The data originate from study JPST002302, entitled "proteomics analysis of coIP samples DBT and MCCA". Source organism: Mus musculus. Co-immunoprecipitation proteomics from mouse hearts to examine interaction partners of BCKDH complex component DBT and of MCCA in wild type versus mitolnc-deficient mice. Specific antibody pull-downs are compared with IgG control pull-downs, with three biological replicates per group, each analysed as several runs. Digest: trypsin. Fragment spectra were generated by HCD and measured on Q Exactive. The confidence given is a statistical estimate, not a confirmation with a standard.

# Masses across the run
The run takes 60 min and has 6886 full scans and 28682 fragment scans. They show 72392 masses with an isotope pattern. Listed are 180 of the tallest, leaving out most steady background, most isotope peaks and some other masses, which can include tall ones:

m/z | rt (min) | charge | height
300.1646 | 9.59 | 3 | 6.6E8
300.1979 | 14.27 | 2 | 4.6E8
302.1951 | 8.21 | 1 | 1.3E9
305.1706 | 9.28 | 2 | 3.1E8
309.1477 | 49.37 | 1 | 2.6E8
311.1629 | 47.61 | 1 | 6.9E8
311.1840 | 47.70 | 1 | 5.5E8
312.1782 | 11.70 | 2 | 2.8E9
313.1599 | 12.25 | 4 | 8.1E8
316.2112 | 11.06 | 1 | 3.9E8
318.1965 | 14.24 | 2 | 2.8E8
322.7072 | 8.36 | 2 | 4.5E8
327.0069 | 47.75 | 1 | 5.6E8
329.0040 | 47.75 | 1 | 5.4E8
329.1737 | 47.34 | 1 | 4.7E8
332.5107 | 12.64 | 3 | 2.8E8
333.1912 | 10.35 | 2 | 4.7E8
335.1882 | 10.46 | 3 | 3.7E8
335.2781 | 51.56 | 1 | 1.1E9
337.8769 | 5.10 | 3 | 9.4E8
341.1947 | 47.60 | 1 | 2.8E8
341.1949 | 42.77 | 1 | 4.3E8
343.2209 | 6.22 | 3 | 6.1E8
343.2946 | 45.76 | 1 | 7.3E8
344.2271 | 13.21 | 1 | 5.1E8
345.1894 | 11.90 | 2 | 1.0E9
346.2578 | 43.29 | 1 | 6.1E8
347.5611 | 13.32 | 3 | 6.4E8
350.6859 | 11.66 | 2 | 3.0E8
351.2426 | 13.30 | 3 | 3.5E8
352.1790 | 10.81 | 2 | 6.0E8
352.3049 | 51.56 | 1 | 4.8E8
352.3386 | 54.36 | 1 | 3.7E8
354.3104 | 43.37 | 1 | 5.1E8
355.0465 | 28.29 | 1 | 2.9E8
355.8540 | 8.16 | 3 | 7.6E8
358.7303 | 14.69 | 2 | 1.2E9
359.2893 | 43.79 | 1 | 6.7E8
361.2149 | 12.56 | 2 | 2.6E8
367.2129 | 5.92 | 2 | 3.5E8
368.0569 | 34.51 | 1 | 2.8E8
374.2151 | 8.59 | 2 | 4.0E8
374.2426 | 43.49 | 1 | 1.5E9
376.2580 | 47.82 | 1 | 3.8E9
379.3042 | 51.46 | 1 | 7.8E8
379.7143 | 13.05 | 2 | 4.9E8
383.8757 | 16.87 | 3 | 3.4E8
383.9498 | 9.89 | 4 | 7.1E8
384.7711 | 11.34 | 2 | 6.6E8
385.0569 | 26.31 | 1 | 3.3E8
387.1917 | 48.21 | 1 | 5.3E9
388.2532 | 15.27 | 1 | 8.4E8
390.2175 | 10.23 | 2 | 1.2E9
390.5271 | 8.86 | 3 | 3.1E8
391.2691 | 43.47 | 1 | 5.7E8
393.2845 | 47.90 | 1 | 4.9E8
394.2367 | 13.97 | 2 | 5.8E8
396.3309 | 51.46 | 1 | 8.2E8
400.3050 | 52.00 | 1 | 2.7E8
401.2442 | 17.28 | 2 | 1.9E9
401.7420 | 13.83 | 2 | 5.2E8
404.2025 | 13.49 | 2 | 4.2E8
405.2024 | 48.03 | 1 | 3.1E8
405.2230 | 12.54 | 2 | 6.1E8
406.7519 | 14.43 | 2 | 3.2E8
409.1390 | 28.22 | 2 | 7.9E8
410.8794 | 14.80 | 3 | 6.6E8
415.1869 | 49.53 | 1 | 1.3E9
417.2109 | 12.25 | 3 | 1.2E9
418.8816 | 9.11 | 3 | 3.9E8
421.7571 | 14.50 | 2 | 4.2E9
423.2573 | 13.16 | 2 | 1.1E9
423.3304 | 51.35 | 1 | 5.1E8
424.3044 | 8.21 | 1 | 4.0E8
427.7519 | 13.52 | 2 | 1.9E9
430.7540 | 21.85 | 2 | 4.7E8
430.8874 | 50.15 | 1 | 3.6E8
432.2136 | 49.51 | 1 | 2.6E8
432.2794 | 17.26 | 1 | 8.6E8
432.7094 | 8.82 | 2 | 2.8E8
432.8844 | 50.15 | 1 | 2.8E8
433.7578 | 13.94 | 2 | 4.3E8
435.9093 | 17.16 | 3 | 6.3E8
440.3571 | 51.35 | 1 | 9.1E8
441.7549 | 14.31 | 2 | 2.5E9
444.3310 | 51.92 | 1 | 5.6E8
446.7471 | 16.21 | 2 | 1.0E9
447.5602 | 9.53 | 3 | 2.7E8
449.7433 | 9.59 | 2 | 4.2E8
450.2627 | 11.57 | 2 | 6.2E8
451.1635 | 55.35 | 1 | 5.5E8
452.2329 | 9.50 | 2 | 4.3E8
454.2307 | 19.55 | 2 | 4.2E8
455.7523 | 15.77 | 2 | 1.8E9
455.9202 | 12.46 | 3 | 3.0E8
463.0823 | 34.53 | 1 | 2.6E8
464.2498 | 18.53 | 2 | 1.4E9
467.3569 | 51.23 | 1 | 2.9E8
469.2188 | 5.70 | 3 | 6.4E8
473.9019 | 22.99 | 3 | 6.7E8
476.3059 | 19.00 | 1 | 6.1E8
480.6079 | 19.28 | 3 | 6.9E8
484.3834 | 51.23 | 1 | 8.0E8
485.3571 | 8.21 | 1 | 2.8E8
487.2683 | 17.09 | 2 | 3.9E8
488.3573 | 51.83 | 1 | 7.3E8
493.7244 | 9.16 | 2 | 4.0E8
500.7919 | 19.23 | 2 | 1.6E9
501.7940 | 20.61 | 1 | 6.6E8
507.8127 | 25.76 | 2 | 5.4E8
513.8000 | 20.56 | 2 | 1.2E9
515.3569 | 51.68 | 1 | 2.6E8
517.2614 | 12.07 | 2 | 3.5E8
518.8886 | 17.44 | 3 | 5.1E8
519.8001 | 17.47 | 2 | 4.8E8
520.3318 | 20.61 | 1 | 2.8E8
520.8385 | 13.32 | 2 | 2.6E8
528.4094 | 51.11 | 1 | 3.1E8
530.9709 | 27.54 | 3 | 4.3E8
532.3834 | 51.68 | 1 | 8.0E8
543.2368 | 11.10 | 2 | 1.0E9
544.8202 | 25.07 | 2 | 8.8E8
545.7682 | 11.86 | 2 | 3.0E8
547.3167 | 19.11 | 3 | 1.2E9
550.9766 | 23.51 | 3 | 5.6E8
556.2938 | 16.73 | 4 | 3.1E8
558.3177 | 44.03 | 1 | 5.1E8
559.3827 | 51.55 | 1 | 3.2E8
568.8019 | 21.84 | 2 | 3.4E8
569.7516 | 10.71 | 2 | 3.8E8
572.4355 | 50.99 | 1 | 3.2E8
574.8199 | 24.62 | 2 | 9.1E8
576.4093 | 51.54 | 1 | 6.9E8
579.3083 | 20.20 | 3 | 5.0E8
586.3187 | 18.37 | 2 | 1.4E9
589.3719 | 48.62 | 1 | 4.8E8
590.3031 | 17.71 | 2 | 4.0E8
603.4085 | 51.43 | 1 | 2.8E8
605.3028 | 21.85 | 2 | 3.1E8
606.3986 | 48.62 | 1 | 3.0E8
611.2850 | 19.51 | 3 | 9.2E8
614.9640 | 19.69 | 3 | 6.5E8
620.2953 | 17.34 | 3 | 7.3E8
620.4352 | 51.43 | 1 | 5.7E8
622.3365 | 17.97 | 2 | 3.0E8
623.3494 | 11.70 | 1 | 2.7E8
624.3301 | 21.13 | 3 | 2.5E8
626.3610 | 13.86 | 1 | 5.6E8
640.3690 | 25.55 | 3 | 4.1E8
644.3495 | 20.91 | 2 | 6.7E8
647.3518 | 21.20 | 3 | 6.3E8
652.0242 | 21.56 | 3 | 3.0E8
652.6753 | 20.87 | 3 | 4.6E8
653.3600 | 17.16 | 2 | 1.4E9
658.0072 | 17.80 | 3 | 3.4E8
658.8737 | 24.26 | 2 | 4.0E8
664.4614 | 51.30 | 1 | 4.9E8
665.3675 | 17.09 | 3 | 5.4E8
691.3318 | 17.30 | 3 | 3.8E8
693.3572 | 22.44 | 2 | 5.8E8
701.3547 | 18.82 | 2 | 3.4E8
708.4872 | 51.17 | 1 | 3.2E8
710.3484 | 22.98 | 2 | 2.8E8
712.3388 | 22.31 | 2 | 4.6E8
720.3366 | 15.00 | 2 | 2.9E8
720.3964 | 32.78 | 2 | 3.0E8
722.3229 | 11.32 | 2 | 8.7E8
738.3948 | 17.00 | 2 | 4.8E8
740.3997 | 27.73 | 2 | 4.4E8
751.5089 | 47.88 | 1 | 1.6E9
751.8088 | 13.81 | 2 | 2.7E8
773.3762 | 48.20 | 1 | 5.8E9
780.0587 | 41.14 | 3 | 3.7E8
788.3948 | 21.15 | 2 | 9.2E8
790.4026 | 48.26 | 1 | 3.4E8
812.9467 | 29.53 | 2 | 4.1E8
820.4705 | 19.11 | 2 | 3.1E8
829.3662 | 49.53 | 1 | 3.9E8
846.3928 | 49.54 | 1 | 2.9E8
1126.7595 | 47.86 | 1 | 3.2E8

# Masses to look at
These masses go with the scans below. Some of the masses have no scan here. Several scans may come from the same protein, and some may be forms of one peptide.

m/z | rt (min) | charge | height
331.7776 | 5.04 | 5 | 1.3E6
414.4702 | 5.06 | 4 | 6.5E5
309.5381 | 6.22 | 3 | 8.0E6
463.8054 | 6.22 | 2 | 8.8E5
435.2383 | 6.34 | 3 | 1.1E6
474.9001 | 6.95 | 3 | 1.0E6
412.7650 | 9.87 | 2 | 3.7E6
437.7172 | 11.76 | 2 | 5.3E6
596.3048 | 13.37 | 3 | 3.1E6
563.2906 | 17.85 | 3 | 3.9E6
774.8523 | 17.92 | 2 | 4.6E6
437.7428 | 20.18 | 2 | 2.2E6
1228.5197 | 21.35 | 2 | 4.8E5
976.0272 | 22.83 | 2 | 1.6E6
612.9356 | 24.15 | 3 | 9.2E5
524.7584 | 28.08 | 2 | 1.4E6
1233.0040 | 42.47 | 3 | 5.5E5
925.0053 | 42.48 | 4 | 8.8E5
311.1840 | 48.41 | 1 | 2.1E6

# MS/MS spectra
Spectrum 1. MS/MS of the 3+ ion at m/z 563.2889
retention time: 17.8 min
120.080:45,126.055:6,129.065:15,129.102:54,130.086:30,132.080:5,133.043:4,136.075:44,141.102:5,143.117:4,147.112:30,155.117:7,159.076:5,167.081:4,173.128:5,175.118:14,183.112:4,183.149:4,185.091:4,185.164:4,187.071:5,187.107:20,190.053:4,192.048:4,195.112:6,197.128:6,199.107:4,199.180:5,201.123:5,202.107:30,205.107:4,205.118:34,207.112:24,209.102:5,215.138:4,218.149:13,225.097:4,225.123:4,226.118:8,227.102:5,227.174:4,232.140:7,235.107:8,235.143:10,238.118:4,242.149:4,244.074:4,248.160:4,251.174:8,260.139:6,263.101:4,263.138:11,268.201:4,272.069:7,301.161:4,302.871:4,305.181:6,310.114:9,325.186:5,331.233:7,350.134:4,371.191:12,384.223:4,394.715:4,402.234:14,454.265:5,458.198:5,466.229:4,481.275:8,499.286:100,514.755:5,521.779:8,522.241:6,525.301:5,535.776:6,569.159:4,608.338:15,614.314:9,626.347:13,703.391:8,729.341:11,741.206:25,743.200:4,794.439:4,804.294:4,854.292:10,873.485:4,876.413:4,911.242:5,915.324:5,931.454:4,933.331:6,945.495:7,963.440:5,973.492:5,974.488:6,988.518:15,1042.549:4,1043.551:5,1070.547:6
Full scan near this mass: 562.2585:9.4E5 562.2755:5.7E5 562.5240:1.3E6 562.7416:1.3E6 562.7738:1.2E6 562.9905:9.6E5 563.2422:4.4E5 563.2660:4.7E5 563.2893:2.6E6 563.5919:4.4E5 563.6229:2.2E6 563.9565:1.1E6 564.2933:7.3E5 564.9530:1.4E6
ID: [Delta:H(2)C(2)]-LKGEATVSFDDPPSAK
Probability: 90%
Peak assignments: 147.112 -> y1, 218.149 -> y2, 305.181 -> y3, 402.234 -> y4, 499.286 -> y5, 614.314 -> y6, 729.341 -> y7, 876.413 -> y8, 963.440 -> y9, 268.201 -> b2, 454.265 -> b4, 525.301 -> b5, 626.347 -> b6, 129.102 -> y1-H2O, 130.086 -> y1-NH3, 201.123 -> y2-NH3, 384.223 -> y4-H2O, 481.275 -> y5-H2O, 251.174 -> b2-NH3, 608.338 -> b6-H2O, 794.439 -> b8-H2O, 350.134 -> int. SFD, 120.080 -> F immonium

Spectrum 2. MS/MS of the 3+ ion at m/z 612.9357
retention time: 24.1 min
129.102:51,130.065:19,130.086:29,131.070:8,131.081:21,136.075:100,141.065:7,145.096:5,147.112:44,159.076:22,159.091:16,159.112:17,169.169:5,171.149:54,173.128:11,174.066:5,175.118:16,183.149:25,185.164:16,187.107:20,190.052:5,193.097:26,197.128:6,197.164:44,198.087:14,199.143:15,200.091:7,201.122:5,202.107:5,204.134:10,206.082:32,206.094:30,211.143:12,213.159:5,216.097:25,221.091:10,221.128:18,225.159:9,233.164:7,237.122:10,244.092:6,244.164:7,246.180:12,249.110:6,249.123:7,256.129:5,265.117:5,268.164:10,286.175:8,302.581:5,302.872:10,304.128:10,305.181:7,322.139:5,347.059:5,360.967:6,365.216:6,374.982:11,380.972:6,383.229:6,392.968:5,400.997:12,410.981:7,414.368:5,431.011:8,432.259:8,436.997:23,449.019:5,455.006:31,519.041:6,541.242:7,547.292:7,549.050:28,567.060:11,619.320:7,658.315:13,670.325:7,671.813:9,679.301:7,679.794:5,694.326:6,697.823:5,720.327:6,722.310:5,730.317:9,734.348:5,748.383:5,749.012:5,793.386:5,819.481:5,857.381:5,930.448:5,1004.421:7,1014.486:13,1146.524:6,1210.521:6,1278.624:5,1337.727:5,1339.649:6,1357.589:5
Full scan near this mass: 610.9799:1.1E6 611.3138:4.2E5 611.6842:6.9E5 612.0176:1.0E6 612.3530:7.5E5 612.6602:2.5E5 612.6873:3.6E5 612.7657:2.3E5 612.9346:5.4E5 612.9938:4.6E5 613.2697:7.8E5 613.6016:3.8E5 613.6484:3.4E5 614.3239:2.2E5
ID: ASGYTFTDYN[Deamidated]M[Oxidation]HWVK
Probability: 90%
Peak assignments: 147.112 -> y1, 246.180 -> y2, 432.259 -> y3, 1210.521 -> y9, 1357.589 -> y10, 679.301 -> y10++, 159.076 -> b2, 216.097 -> b3, 129.102 -> y1-H2O, 130.086 -> y1-NH3, 930.448 -> y7-CH4SO, 1146.524 -> y9-CH4SO, 141.065 -> b2-H2O, 198.087 -> b3-H2O, 131.081 -> a2, 304.128 -> int. GYT-H2O, 322.139 -> int. GYT, 136.075 -> Y immonium, 159.091 -> W immonium

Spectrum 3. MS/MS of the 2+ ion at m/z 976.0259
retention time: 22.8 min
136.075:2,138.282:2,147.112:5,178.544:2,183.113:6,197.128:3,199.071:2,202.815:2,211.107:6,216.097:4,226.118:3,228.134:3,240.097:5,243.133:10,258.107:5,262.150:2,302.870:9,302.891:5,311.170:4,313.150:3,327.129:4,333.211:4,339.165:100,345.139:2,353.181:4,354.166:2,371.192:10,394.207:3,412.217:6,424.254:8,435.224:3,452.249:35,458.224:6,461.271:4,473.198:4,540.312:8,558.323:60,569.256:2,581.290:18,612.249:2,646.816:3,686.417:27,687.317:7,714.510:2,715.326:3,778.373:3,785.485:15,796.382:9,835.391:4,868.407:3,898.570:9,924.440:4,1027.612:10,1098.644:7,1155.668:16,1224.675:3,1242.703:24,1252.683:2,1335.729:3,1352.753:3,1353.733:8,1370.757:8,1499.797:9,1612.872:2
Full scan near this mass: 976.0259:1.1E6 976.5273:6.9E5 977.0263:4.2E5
ID: EVQLQ[Ammonia-loss]QSGAELVKPGASVK
Probability: 70%
Peak assignments: 147.112 -> y1, 333.211 -> y3, 461.271 -> y5, 558.323 -> y6, 686.417 -> y7, 785.485 -> y8, 898.570 -> y9, 1027.612 -> y10, 1098.644 -> y11, 1155.668 -> y12, 1242.703 -> y13, 1370.757 -> y14, 581.290 -> b5, 796.382 -> b7, 924.440 -> b9, 540.312 -> y6-H2O, 1352.753 -> y14-H2O, 1353.733 -> y14-NH3, 211.107 -> b2-H2O, 339.165 -> b3-H2O, 452.249 -> b4-H2O, 778.373 -> b7-H2O, 835.391 -> b8-H2O, 216.097 -> int. QS, 226.118 -> int. PGA, 228.134 -> int. VQ, 240.097 -> int. Q[Ammonia-loss]Q, 243.133 -> int. EL, 258.107 -> int. GAE, 313.150 -> int. PGAS, 327.129 -> int. Q[Ammonia-loss]QS, 345.139 -> int. SGAE, 353.181 -> int. QLQ[Ammonia-loss], 371.192 -> int. GAEL, 412.217 -> int. PGASV

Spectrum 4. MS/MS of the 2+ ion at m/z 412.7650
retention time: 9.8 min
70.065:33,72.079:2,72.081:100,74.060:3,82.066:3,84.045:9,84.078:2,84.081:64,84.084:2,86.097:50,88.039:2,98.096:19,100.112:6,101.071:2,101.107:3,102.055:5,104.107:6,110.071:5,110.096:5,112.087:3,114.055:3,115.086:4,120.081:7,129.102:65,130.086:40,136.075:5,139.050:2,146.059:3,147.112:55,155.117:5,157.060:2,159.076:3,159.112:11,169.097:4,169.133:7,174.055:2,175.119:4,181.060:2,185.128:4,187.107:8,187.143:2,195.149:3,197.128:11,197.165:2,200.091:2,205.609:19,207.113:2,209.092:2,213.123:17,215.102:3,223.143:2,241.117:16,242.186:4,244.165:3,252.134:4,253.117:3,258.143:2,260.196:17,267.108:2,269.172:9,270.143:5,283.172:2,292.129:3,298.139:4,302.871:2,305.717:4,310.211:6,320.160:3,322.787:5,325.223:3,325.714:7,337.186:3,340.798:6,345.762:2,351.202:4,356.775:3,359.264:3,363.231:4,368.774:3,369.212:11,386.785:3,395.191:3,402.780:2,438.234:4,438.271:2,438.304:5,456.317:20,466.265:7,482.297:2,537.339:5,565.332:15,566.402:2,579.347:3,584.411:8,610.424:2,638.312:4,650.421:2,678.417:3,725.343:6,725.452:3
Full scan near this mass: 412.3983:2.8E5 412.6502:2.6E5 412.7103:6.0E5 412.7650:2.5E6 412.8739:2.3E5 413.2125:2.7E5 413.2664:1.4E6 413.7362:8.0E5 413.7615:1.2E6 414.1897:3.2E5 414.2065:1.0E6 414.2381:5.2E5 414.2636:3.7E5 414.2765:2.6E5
ID: [Delta:H(2)C(2)]-SALAPVIK
Probability: 80%
Peak assignments: 147.112 -> y1, 260.196 -> y2, 359.264 -> y3, 456.317 -> y4, 114.055 -> b1, 369.212 -> b4, 466.265 -> b5, 565.332 -> b6, 678.417 -> b7, 129.102 -> y1-H2O, 130.086 -> y1-NH3, 242.186 -> y2-H2O, 438.304 -> y4-H2O, 351.202 -> b4-H2O, 438.271 -> a5, 537.339 -> a6, 650.421 -> a7, 169.097 -> int. AP, 169.133 -> int. PV-CO, 185.128 -> int. AL, 197.128 -> int. PV, 310.211 -> int. PVI, 70.065 -> P immonium, 72.081 -> V immonium, 84.081 -> K-NH3 immonium, 86.097 -> L/I immonium, 101.107 -> K immonium

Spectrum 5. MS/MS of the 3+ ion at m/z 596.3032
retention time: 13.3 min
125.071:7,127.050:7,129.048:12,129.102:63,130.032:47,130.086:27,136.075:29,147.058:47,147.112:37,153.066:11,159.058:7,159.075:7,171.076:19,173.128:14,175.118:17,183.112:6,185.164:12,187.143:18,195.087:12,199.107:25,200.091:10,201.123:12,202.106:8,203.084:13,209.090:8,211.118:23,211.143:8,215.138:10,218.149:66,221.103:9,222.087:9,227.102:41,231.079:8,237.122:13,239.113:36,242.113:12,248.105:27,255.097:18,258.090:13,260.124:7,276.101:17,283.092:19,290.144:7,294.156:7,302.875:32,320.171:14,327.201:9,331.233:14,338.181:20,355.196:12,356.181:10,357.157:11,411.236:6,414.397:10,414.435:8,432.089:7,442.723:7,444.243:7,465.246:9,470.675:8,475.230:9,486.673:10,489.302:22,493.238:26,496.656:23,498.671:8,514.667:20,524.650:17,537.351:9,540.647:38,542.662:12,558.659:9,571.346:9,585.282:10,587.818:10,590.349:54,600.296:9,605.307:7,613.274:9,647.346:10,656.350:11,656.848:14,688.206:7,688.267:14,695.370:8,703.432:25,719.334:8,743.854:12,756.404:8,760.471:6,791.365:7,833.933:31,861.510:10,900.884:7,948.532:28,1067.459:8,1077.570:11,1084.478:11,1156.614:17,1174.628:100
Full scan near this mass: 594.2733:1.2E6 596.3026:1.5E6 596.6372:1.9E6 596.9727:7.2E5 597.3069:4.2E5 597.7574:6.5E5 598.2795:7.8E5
ID: C[Propionamide]TVTHPESGTLTGTIAK
Probability: 75%
Peak assignments: 147.112 -> y1, 218.149 -> y2, 331.233 -> y3, 489.302 -> y5, 590.349 -> y6, 703.432 -> y7, 861.510 -> y9, 948.532 -> y10, 1077.570 -> y11, 1174.628 -> y12, 587.818 -> y12++, 656.350 -> y13++, 756.404 -> y15++, 276.101 -> b2, 613.274 -> b5, 1084.478 -> b10, 129.102 -> y1-H2O, 130.086 -> y1-NH3, 201.123 -> y2-NH3, 1156.614 -> y12-H2O, 647.346 -> y13-H2O++, 258.090 -> b2-H2O, 357.157 -> b3-H2O, 147.058 -> a1, 248.105 -> a2, 585.282 -> a5, 242.113 -> int. TGT-H2O, 260.124 -> int. TGT, 320.171 -> int. VTH-H2O, 338.181 -> int. VTH, 656.848 -> y13++ iso1

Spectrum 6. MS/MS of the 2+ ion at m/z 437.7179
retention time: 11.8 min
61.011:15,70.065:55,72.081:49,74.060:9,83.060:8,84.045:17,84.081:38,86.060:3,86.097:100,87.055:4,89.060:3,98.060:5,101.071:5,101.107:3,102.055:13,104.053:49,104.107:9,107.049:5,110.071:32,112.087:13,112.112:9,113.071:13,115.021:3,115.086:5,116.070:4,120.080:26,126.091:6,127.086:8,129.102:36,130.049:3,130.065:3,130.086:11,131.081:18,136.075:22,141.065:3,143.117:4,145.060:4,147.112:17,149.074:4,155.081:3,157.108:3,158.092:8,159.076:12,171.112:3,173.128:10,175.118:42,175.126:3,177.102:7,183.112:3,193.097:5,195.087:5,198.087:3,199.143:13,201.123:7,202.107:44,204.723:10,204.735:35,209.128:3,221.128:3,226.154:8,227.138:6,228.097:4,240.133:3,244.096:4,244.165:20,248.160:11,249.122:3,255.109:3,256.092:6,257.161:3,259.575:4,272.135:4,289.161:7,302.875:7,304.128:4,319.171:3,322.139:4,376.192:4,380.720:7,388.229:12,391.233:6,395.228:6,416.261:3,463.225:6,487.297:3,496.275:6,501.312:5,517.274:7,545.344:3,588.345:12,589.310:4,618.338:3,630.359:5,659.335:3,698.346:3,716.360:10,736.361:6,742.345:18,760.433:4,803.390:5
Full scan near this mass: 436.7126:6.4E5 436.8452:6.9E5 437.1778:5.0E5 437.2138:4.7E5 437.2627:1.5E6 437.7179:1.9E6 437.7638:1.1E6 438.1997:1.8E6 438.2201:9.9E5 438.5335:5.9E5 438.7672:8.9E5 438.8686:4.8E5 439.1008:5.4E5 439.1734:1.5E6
ID: ASGYTFTK
Probability: 90%
Peak assignments: 147.112 -> y1, 248.160 -> y2, 395.228 -> y3, 496.275 -> y4, 659.335 -> y5, 716.360 -> y6, 803.390 -> y7, 159.076 -> b2, 129.102 -> y1-H2O, 130.086 -> y1-NH3, 698.346 -> y6-H2O, 141.065 -> b2-H2O, 198.087 -> b3-H2O, 131.081 -> a2, 74.060 -> T immonium, 84.081 -> K-NH3 immonium, 101.107 -> K immonium, 120.080 -> F immonium, 136.075 -> Y immonium

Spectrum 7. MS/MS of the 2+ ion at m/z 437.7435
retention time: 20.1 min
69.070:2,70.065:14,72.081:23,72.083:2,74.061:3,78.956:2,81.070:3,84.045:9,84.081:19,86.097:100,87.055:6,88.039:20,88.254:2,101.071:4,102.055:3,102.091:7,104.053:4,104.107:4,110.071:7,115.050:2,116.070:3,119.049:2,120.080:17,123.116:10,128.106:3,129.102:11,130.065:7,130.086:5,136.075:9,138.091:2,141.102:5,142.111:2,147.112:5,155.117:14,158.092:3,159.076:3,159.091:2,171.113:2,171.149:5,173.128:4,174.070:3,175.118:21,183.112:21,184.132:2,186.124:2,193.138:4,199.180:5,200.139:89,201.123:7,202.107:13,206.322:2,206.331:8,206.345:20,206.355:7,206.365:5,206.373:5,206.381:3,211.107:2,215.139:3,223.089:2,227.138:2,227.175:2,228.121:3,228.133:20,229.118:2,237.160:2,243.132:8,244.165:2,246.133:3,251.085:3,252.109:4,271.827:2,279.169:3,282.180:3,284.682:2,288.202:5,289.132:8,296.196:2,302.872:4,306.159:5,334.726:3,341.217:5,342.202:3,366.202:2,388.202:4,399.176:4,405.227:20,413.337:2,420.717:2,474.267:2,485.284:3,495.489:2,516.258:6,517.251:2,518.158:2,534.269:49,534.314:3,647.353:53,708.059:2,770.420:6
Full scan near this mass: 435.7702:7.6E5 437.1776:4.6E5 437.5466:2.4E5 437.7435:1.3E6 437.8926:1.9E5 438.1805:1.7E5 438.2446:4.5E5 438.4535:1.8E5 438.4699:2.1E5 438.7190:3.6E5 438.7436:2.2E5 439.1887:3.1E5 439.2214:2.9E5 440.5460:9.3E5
ID: NLIEVMR
Probability: 99%
Peak assignments: 175.118 -> y1, 306.159 -> y2, 405.227 -> y3, 534.269 -> y4, 647.353 -> y5, 228.133 -> b2, 341.217 -> b3, 158.092 -> y1-NH3, 289.132 -> y2-NH3, 388.202 -> y3-NH3, 516.258 -> y4-H2O, 211.107 -> b2-NH3, 87.055 -> a1, 200.139 -> a2, 199.180 -> int. LI-CO, 201.123 -> int. EV-CO, 215.139 -> int. IE-CO, 227.175 -> int. LI, 229.118 -> int. EV, 243.132 -> int. IE, 342.202 -> int. IEV, 72.081 -> V immonium, 84.045 -> E-H2O immonium, 86.097 -> L/I immonium, 102.055 -> E immonium, 104.053 -> M immonium

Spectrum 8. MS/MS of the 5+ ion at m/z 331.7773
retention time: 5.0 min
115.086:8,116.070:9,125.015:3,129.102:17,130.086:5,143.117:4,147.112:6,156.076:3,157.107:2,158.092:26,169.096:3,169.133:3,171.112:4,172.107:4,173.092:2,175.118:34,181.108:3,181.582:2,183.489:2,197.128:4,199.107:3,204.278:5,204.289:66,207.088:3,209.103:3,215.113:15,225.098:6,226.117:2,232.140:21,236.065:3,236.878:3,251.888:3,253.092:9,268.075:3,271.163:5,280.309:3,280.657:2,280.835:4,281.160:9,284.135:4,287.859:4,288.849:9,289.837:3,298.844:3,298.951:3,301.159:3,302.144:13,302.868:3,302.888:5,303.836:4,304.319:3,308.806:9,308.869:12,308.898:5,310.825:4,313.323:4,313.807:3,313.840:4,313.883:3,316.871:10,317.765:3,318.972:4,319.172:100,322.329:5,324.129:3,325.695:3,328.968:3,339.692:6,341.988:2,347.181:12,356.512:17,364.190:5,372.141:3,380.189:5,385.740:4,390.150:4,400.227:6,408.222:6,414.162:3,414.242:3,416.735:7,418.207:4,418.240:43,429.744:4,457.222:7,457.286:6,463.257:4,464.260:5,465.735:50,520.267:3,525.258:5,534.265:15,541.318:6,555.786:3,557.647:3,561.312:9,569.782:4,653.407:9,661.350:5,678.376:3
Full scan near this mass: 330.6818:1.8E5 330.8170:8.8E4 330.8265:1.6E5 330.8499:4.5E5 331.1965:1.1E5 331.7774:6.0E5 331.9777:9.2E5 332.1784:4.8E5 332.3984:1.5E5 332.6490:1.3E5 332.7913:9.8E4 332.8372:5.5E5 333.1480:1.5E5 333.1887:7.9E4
ID: RRVEHHDHAVVSGR
Probability: 99%
Peak assignments: 175.118 -> y1, 232.140 -> y2, 319.172 -> y3, 418.240 -> y4, 157.107 -> b2++, 541.318 -> b4, 271.163 -> b4++, 678.376 -> b5, 339.692 -> b5++, 408.222 -> b6++, 465.735 -> b7++, 310.825 -> b7+++, 534.265 -> b8++, 356.512 -> b8+++, 569.782 -> b9++, 380.189 -> b9+++, 158.092 -> y1-NH3, 215.113 -> y2-NH3, 301.159 -> y3-H2O, 302.144 -> y3-NH3, 400.227 -> y4-H2O, 661.350 -> b5-NH3, 457.222 -> b7-NH3++, 525.258 -> b8-H2O++, 143.117 -> int. AV-CO, 171.112 -> int. AV, 181.108 -> int. HA-CO, 209.103 -> int. HA, 225.098 -> int. HD-CO, 253.092 -> int. HD, 324.129 -> int. DHA, 390.150 -> int. HHD

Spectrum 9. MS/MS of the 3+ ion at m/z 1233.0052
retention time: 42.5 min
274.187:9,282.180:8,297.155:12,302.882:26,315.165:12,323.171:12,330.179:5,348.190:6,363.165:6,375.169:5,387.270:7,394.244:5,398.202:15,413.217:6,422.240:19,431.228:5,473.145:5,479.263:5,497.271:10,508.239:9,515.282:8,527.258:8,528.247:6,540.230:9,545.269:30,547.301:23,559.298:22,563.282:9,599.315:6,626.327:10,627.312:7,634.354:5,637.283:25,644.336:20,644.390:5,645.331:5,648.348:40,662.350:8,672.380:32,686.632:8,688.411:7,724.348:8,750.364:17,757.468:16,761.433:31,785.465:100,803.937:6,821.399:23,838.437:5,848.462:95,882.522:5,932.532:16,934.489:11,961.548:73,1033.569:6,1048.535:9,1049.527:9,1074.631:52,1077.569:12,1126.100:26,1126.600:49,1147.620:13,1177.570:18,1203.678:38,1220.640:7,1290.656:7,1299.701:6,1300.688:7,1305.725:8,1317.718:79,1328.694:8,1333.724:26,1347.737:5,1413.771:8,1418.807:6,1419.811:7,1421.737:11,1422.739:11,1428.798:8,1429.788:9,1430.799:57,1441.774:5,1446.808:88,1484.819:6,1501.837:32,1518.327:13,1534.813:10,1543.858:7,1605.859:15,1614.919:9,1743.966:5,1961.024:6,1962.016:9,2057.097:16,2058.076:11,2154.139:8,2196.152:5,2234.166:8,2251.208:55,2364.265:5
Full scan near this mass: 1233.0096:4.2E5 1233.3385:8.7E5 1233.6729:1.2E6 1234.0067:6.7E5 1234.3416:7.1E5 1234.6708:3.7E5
ID: VTVNTFPPQVHLLPPPSEELALNELLSLTC[Carbamidomethyl]LVR
Probability: 98%
Peak assignments: 274.187 -> y2, 387.270 -> y3, 547.301 -> y4, 648.348 -> y5, 761.433 -> y6, 848.462 -> y7, 961.548 -> y8, 1074.631 -> y9, 1203.678 -> y10, 1317.718 -> y11, 1430.799 -> y12, 1501.837 -> y13, 1614.919 -> y14, 1743.966 -> y15, 2057.097 -> y18, 2154.139 -> y19, 1077.569 -> y19++, 2251.208 -> y20, 1126.100 -> y20++, 2364.265 -> y21, 1518.327 -> y27++, 515.282 -> b5, 662.350 -> b6, 1220.640 -> b11, 1333.724 -> b12, 1446.808 -> b13, 1543.858 -> b14, 2196.152 -> b20, 1299.701 -> y11-H2O, 1300.688 -> y11-NH3, 1413.771 -> y12-NH3, 1484.819 -> y13-NH3, 2234.166 -> y20-NH3, 282.180 -> b3-H2O, 497.271 -> b5-H2O, 644.336 -> b6-H2O, 838.437 -> b8-H2O, 1428.798 -> b13-H2O, 1429.788 -> b13-NH3, 634.354 -> a6, 1305.725 -> a12, 1418.807 -> a13, 297.155 -> int. TVN-H2O, 315.165 -> int. TVN, 323.171 -> int. PPQ, 363.165 -> int. NTF, 375.169 -> int. LTC[Carbamidomethyl], 422.240 -> int. PPQV, 508.239 -> int. PPPSE, 540.230 -> int. PPSEE, 559.298 -> int. PPQVH, 637.283 -> int. PPPSEE, 672.380 -> int. PPQVHL, 688.411 -> int. PQVHLL, 1126.600 -> y20++ iso1, 1419.811 -> a13 iso1

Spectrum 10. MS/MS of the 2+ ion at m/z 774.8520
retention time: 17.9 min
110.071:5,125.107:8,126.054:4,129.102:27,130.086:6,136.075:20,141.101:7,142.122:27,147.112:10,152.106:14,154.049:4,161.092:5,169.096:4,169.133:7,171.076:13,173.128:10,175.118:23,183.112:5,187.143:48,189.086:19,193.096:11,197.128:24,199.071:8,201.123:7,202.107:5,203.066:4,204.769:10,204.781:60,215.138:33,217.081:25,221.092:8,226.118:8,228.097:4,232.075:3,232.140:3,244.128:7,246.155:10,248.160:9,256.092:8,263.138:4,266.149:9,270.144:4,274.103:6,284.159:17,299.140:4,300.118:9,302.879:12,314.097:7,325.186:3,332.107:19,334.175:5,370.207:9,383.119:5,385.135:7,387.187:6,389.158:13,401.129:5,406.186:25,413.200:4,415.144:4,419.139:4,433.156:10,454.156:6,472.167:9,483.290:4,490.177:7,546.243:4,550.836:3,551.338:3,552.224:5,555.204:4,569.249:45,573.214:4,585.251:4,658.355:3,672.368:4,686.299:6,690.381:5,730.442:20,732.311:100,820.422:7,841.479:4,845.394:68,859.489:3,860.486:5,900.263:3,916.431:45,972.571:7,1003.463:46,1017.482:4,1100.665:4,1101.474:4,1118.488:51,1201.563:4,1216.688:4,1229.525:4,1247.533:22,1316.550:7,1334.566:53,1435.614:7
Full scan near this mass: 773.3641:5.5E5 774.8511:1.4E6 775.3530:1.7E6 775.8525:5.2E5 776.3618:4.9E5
ID: LTSEDSAIYYC[Carbamidomethyl]AR
Probability: 50%
Competing matches: LTSEDSALYYC[Carbamidomethyl]AR [50%]
The I/L forms fit the peaks equally well.
Peak assignments for the leading candidate: 175.118 -> y1, 246.155 -> y2, 406.186 -> y3, 569.249 -> y4, 732.311 -> y5, 845.394 -> y6, 916.431 -> y7, 1003.463 -> y8, 1118.488 -> y9, 1247.533 -> y10, 1334.566 -> y11, 1435.614 -> y12, 215.138 -> b2, 546.243 -> b5, 389.158 -> y3-NH3, 552.224 -> y4-NH3, 1229.525 -> y10-H2O, 1316.550 -> y11-H2O, 197.128 -> b2-H2O, 284.159 -> b3-H2O, 413.200 -> b4-H2O, 686.299 -> b7-H2O, 187.143 -> a2, 161.092 -> int. TS-CO, 171.076 -> int. TS-H2O, 189.086 -> int. TS, 199.071 -> int. SE-H2O, 203.066 -> int. DS, 217.081 -> int. SE, 232.075 -> int. C[Carbamidomethyl]A, 256.092 -> int. DSA-H2O, 274.103 -> int. DSA, 314.097 -> int. SED-H2O, 332.107 -> int. SED, 387.187 -> int. DSAI, 419.139 -> int. SEDS, 433.156 -> int. TSED, 136.075 -> Y immonium

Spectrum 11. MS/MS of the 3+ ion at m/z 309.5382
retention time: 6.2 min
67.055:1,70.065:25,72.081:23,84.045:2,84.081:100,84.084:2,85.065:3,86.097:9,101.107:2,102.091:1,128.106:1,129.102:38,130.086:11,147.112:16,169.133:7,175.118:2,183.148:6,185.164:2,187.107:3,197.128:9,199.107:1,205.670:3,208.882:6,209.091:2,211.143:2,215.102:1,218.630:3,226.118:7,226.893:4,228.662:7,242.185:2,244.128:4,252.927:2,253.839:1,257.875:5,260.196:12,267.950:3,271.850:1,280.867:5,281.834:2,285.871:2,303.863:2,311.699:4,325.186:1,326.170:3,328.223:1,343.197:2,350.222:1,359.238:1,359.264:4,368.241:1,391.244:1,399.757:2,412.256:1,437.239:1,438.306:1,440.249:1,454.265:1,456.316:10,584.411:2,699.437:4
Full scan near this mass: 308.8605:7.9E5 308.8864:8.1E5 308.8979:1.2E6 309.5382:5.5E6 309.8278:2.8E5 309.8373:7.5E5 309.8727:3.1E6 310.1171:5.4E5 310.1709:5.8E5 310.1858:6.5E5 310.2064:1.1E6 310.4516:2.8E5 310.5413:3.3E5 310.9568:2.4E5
ID: KSALAPVIK
Probability: 99%
Peak assignments: 147.112 -> y1, 260.196 -> y2, 359.264 -> y3, 456.316 -> y4, 228.662 -> y4++, 399.757 -> y8++, 129.102 -> y1-H2O, 130.086 -> y1-NH3, 242.185 -> y2-H2O, 438.306 -> y4-H2O, 391.244 -> y8-NH3++, 199.107 -> b2-NH3, 454.265 -> b5-NH3, 101.107 -> a1, 303.863 -> p-NH3+++, 343.197 -> int. SALA, 70.065 -> P immonium, 72.081 -> V immonium, 84.081 -> K-NH3 immonium, 86.097 -> L/I immonium

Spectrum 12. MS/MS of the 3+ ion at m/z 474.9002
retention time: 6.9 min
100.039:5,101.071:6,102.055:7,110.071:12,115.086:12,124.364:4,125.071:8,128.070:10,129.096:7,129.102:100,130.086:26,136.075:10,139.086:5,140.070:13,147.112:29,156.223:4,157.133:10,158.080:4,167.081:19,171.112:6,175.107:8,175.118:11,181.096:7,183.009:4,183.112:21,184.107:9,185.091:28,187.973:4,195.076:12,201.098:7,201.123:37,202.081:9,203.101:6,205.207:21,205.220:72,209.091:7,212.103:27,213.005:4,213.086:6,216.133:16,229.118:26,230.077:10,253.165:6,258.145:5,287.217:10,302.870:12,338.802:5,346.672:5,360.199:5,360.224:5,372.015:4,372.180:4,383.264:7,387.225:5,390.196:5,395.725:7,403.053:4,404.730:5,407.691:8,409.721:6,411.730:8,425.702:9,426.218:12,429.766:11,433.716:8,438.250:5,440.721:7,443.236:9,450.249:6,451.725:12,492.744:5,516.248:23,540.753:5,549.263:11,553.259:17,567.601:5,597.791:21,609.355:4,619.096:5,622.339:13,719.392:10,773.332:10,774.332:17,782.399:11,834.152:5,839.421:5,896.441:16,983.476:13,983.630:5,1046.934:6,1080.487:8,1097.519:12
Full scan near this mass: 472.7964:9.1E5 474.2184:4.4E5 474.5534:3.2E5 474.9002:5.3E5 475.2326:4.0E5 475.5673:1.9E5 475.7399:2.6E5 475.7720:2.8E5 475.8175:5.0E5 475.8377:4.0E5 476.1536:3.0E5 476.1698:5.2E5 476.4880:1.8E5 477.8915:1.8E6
ID: IDPNSGGTKYNEK
Probability: 99%
Peak assignments: 147.112 -> y1, 390.196 -> y3, 553.259 -> y4, 782.399 -> y6, 839.421 -> y7, 896.441 -> y8, 983.476 -> y9, 1097.519 -> y10, 549.263 -> y10++, 597.791 -> y11++, 229.118 -> b2, 129.102 -> y1-H2O, 130.086 -> y1-NH3, 258.145 -> y2-H2O, 1080.487 -> y10-NH3, 540.753 -> y10-NH3++, 201.123 -> a2, 202.081 -> int. SGG, 102.055 -> E immonium, 136.075 -> Y immonium

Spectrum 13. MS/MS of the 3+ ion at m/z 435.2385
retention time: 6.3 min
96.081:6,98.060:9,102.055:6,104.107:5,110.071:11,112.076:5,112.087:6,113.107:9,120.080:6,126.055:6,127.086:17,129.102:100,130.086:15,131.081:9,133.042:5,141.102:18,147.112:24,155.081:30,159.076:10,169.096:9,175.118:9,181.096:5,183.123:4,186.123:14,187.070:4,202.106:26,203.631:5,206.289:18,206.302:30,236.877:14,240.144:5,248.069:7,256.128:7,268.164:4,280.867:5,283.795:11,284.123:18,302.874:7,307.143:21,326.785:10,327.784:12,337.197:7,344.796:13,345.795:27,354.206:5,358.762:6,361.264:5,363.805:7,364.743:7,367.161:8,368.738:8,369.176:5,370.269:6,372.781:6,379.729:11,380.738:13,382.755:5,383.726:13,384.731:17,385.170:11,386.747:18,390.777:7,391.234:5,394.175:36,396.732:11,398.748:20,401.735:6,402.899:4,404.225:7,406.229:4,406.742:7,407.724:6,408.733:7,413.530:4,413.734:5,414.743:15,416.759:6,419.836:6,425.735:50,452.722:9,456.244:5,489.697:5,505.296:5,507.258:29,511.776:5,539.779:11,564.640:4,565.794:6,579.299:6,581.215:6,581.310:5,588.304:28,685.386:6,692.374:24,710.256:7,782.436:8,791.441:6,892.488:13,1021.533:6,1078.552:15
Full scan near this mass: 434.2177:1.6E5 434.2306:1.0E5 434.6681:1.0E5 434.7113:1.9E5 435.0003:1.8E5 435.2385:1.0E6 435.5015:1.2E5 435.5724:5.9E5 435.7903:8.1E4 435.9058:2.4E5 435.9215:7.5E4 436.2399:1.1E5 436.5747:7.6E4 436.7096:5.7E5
ID: KPGETVK[Carbamidomethyl]ISC[Carbamidomethyl]K
Probability: 90%
Peak assignments: 147.112 -> y1, 307.143 -> y2, 394.175 -> y3, 507.258 -> y4, 692.374 -> y5, 791.441 -> y6, 892.488 -> y7, 1021.533 -> y8, 1078.552 -> y9, 539.779 -> y9++, 588.304 -> y10++, 579.299 -> b10++, 129.102 -> y1-H2O, 130.086 -> y1-NH3, 284.123 -> int. PGE, 385.170 -> int. PGET, 102.055 -> E immonium, 133.042 -> C(cam) immonium

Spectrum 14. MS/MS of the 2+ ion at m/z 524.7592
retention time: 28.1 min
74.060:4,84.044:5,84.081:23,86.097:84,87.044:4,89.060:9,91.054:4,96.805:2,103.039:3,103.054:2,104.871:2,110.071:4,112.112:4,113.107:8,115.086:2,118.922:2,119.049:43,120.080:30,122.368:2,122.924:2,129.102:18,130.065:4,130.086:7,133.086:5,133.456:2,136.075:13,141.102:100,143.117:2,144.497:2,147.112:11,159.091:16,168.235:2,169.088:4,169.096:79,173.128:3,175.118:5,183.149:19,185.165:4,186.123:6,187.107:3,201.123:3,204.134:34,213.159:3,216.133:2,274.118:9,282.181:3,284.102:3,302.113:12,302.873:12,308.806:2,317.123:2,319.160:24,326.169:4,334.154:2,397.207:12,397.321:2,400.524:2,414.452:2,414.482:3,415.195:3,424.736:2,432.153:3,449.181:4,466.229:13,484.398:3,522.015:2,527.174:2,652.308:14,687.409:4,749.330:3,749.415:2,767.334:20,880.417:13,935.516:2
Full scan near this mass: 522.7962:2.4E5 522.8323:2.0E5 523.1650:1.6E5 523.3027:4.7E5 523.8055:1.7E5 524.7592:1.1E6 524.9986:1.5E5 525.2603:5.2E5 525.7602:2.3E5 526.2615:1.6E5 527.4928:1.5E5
ID: [Delta:H(2)C(2)]-AAIDWFDGK
Probability: 85%
Peak assignments: 147.112 -> y1, 204.134 -> y2, 319.160 -> y3, 466.229 -> y4, 652.308 -> y5, 767.334 -> y6, 880.417 -> y7, 169.096 -> b2, 282.181 -> b3, 397.207 -> b4, 129.102 -> y1-H2O, 130.086 -> y1-NH3, 186.123 -> y2-H2O, 187.107 -> y2-NH3, 749.330 -> y6-H2O, 141.102 -> a2, 274.118 -> int. DW-CO, 302.113 -> int. DW, 334.154 -> int. WF, 415.195 -> int. IDW, 449.181 -> int. DWF, 84.081 -> K-NH3 immonium, 86.097 -> L/I immonium, 120.080 -> F immonium, 159.091 -> W immonium

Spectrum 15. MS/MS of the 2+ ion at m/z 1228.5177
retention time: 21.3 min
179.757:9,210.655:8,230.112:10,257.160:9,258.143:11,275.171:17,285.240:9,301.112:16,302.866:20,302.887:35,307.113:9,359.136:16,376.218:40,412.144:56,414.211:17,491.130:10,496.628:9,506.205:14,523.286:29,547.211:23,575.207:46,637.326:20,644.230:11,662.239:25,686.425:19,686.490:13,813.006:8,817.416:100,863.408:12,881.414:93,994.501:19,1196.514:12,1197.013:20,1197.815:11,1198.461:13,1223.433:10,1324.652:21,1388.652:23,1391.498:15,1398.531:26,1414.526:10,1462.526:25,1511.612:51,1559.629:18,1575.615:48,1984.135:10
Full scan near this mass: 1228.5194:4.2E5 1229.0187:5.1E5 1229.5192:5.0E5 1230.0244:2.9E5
ID: [Gln->pyro-Glu]-QGDQYSC[Carbamidomethyl]M[Oxidation]VGHEALPM[Oxidation]NFTQK
Probability: 99%
Peak assignments: 275.171 -> y2, 376.218 -> y3, 523.286 -> y4, 637.326 -> y5, 881.414 -> y7, 994.501 -> y8, 1388.652 -> y12, 412.144 -> b4, 575.207 -> b5, 662.239 -> b6, 1391.498 -> b12, 1462.526 -> b13, 1575.615 -> b14, 257.160 -> y2-H2O, 258.143 -> y2-NH3, 817.416 -> y7-CH4SO, 863.408 -> y7-H2O, 1324.652 -> y12-CH4SO, 644.230 -> b6-H2O, 1398.531 -> b13-CH4SO, 1511.612 -> b14-CH4SO, 547.211 -> a5, 1196.514 -> p-CH4SO++, 230.112 -> int. TQ, 301.112 -> int. GDQ, 359.136 -> int. PM[Oxidation]N, 506.205 -> int. PM[Oxidation]NF, 1197.013 -> p-CH4SO++ iso1

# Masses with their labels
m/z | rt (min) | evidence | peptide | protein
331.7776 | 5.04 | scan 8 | RRVEHHDHAVVSGR | Aifm1
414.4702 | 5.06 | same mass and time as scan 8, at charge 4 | RRVEHHDHAVVSGR | Aifm1
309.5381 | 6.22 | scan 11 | KSALAPVIK | Ift81
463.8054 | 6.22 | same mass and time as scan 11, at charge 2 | KSALAPVIK | Ift81
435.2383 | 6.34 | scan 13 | KPGETVK[Carbamidomethyl]ISC[Carbamidomethyl]K | a variant or close relative of Igh-VJ558
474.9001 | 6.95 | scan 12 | IDPNSGGTKYNEK | Ighv1-72 (or a close relative)
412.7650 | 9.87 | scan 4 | [Delta:H(2)C(2)]-SALAPVIK (uncertain) | Ift81, if the peptide is right
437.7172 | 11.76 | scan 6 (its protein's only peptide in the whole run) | ASGYTFTK | Ighv1-62 (rests on one peptide)
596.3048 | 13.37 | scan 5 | C[Propionamide]TVTHPESGTLTGTIAK (uncertain) | a variant or close relative of Igh-VJ558, if the peptide is right
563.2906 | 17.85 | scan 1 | [Delta:H(2)C(2)]-LKGEATVSFDDPPSAK | Fus
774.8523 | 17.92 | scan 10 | LTSEDSAIYYC[Carbamidomethyl]AR (I or L uncertain) | a variant or close relative of Igh-VJ558
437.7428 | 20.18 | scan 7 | NLIEVMR | Samm50
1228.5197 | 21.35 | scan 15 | [Gln->pyro-Glu]-QGDQYSC[Carbamidomethyl]M[Oxidation]VGHEALPM[Oxidation]NFTQK | Igh-VJ558
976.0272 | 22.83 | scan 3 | EVQLQ[Ammonia-loss]QSGAELVKPGASVK (uncertain) | a variant or close relative of Igh-VJ558, if the peptide is right
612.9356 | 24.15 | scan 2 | ASGYTFTDYN[Deamidated]M[Oxidation]HWVK | Igh-VJ558
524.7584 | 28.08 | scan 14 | [Delta:H(2)C(2)]-AAIDWFDGK | Fus
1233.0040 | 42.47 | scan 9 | VTVNTFPPQVHLLPPPSEELALNELLSLTC[Carbamidomethyl]LVR | a variant or close relative of Igh-VJ558
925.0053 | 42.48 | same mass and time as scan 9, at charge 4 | VTVNTFPPQVHLLPPPSEELALNELLSLTC[Carbamidomethyl]LVR | a variant or close relative of Igh-VJ558
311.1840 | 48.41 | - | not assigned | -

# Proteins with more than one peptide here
- Scans 1 and 14: 2 peptides of RNA-binding protein FUS (Fus, P56959). These scans cover residues 326-350 of its 518 residues.
- Scans 9, 10, 13 and 15: 4 peptides of Igh protein (Igh-VJ558, Q99KA4) or of its close relatives. Scans 3 and 5 may belong here too.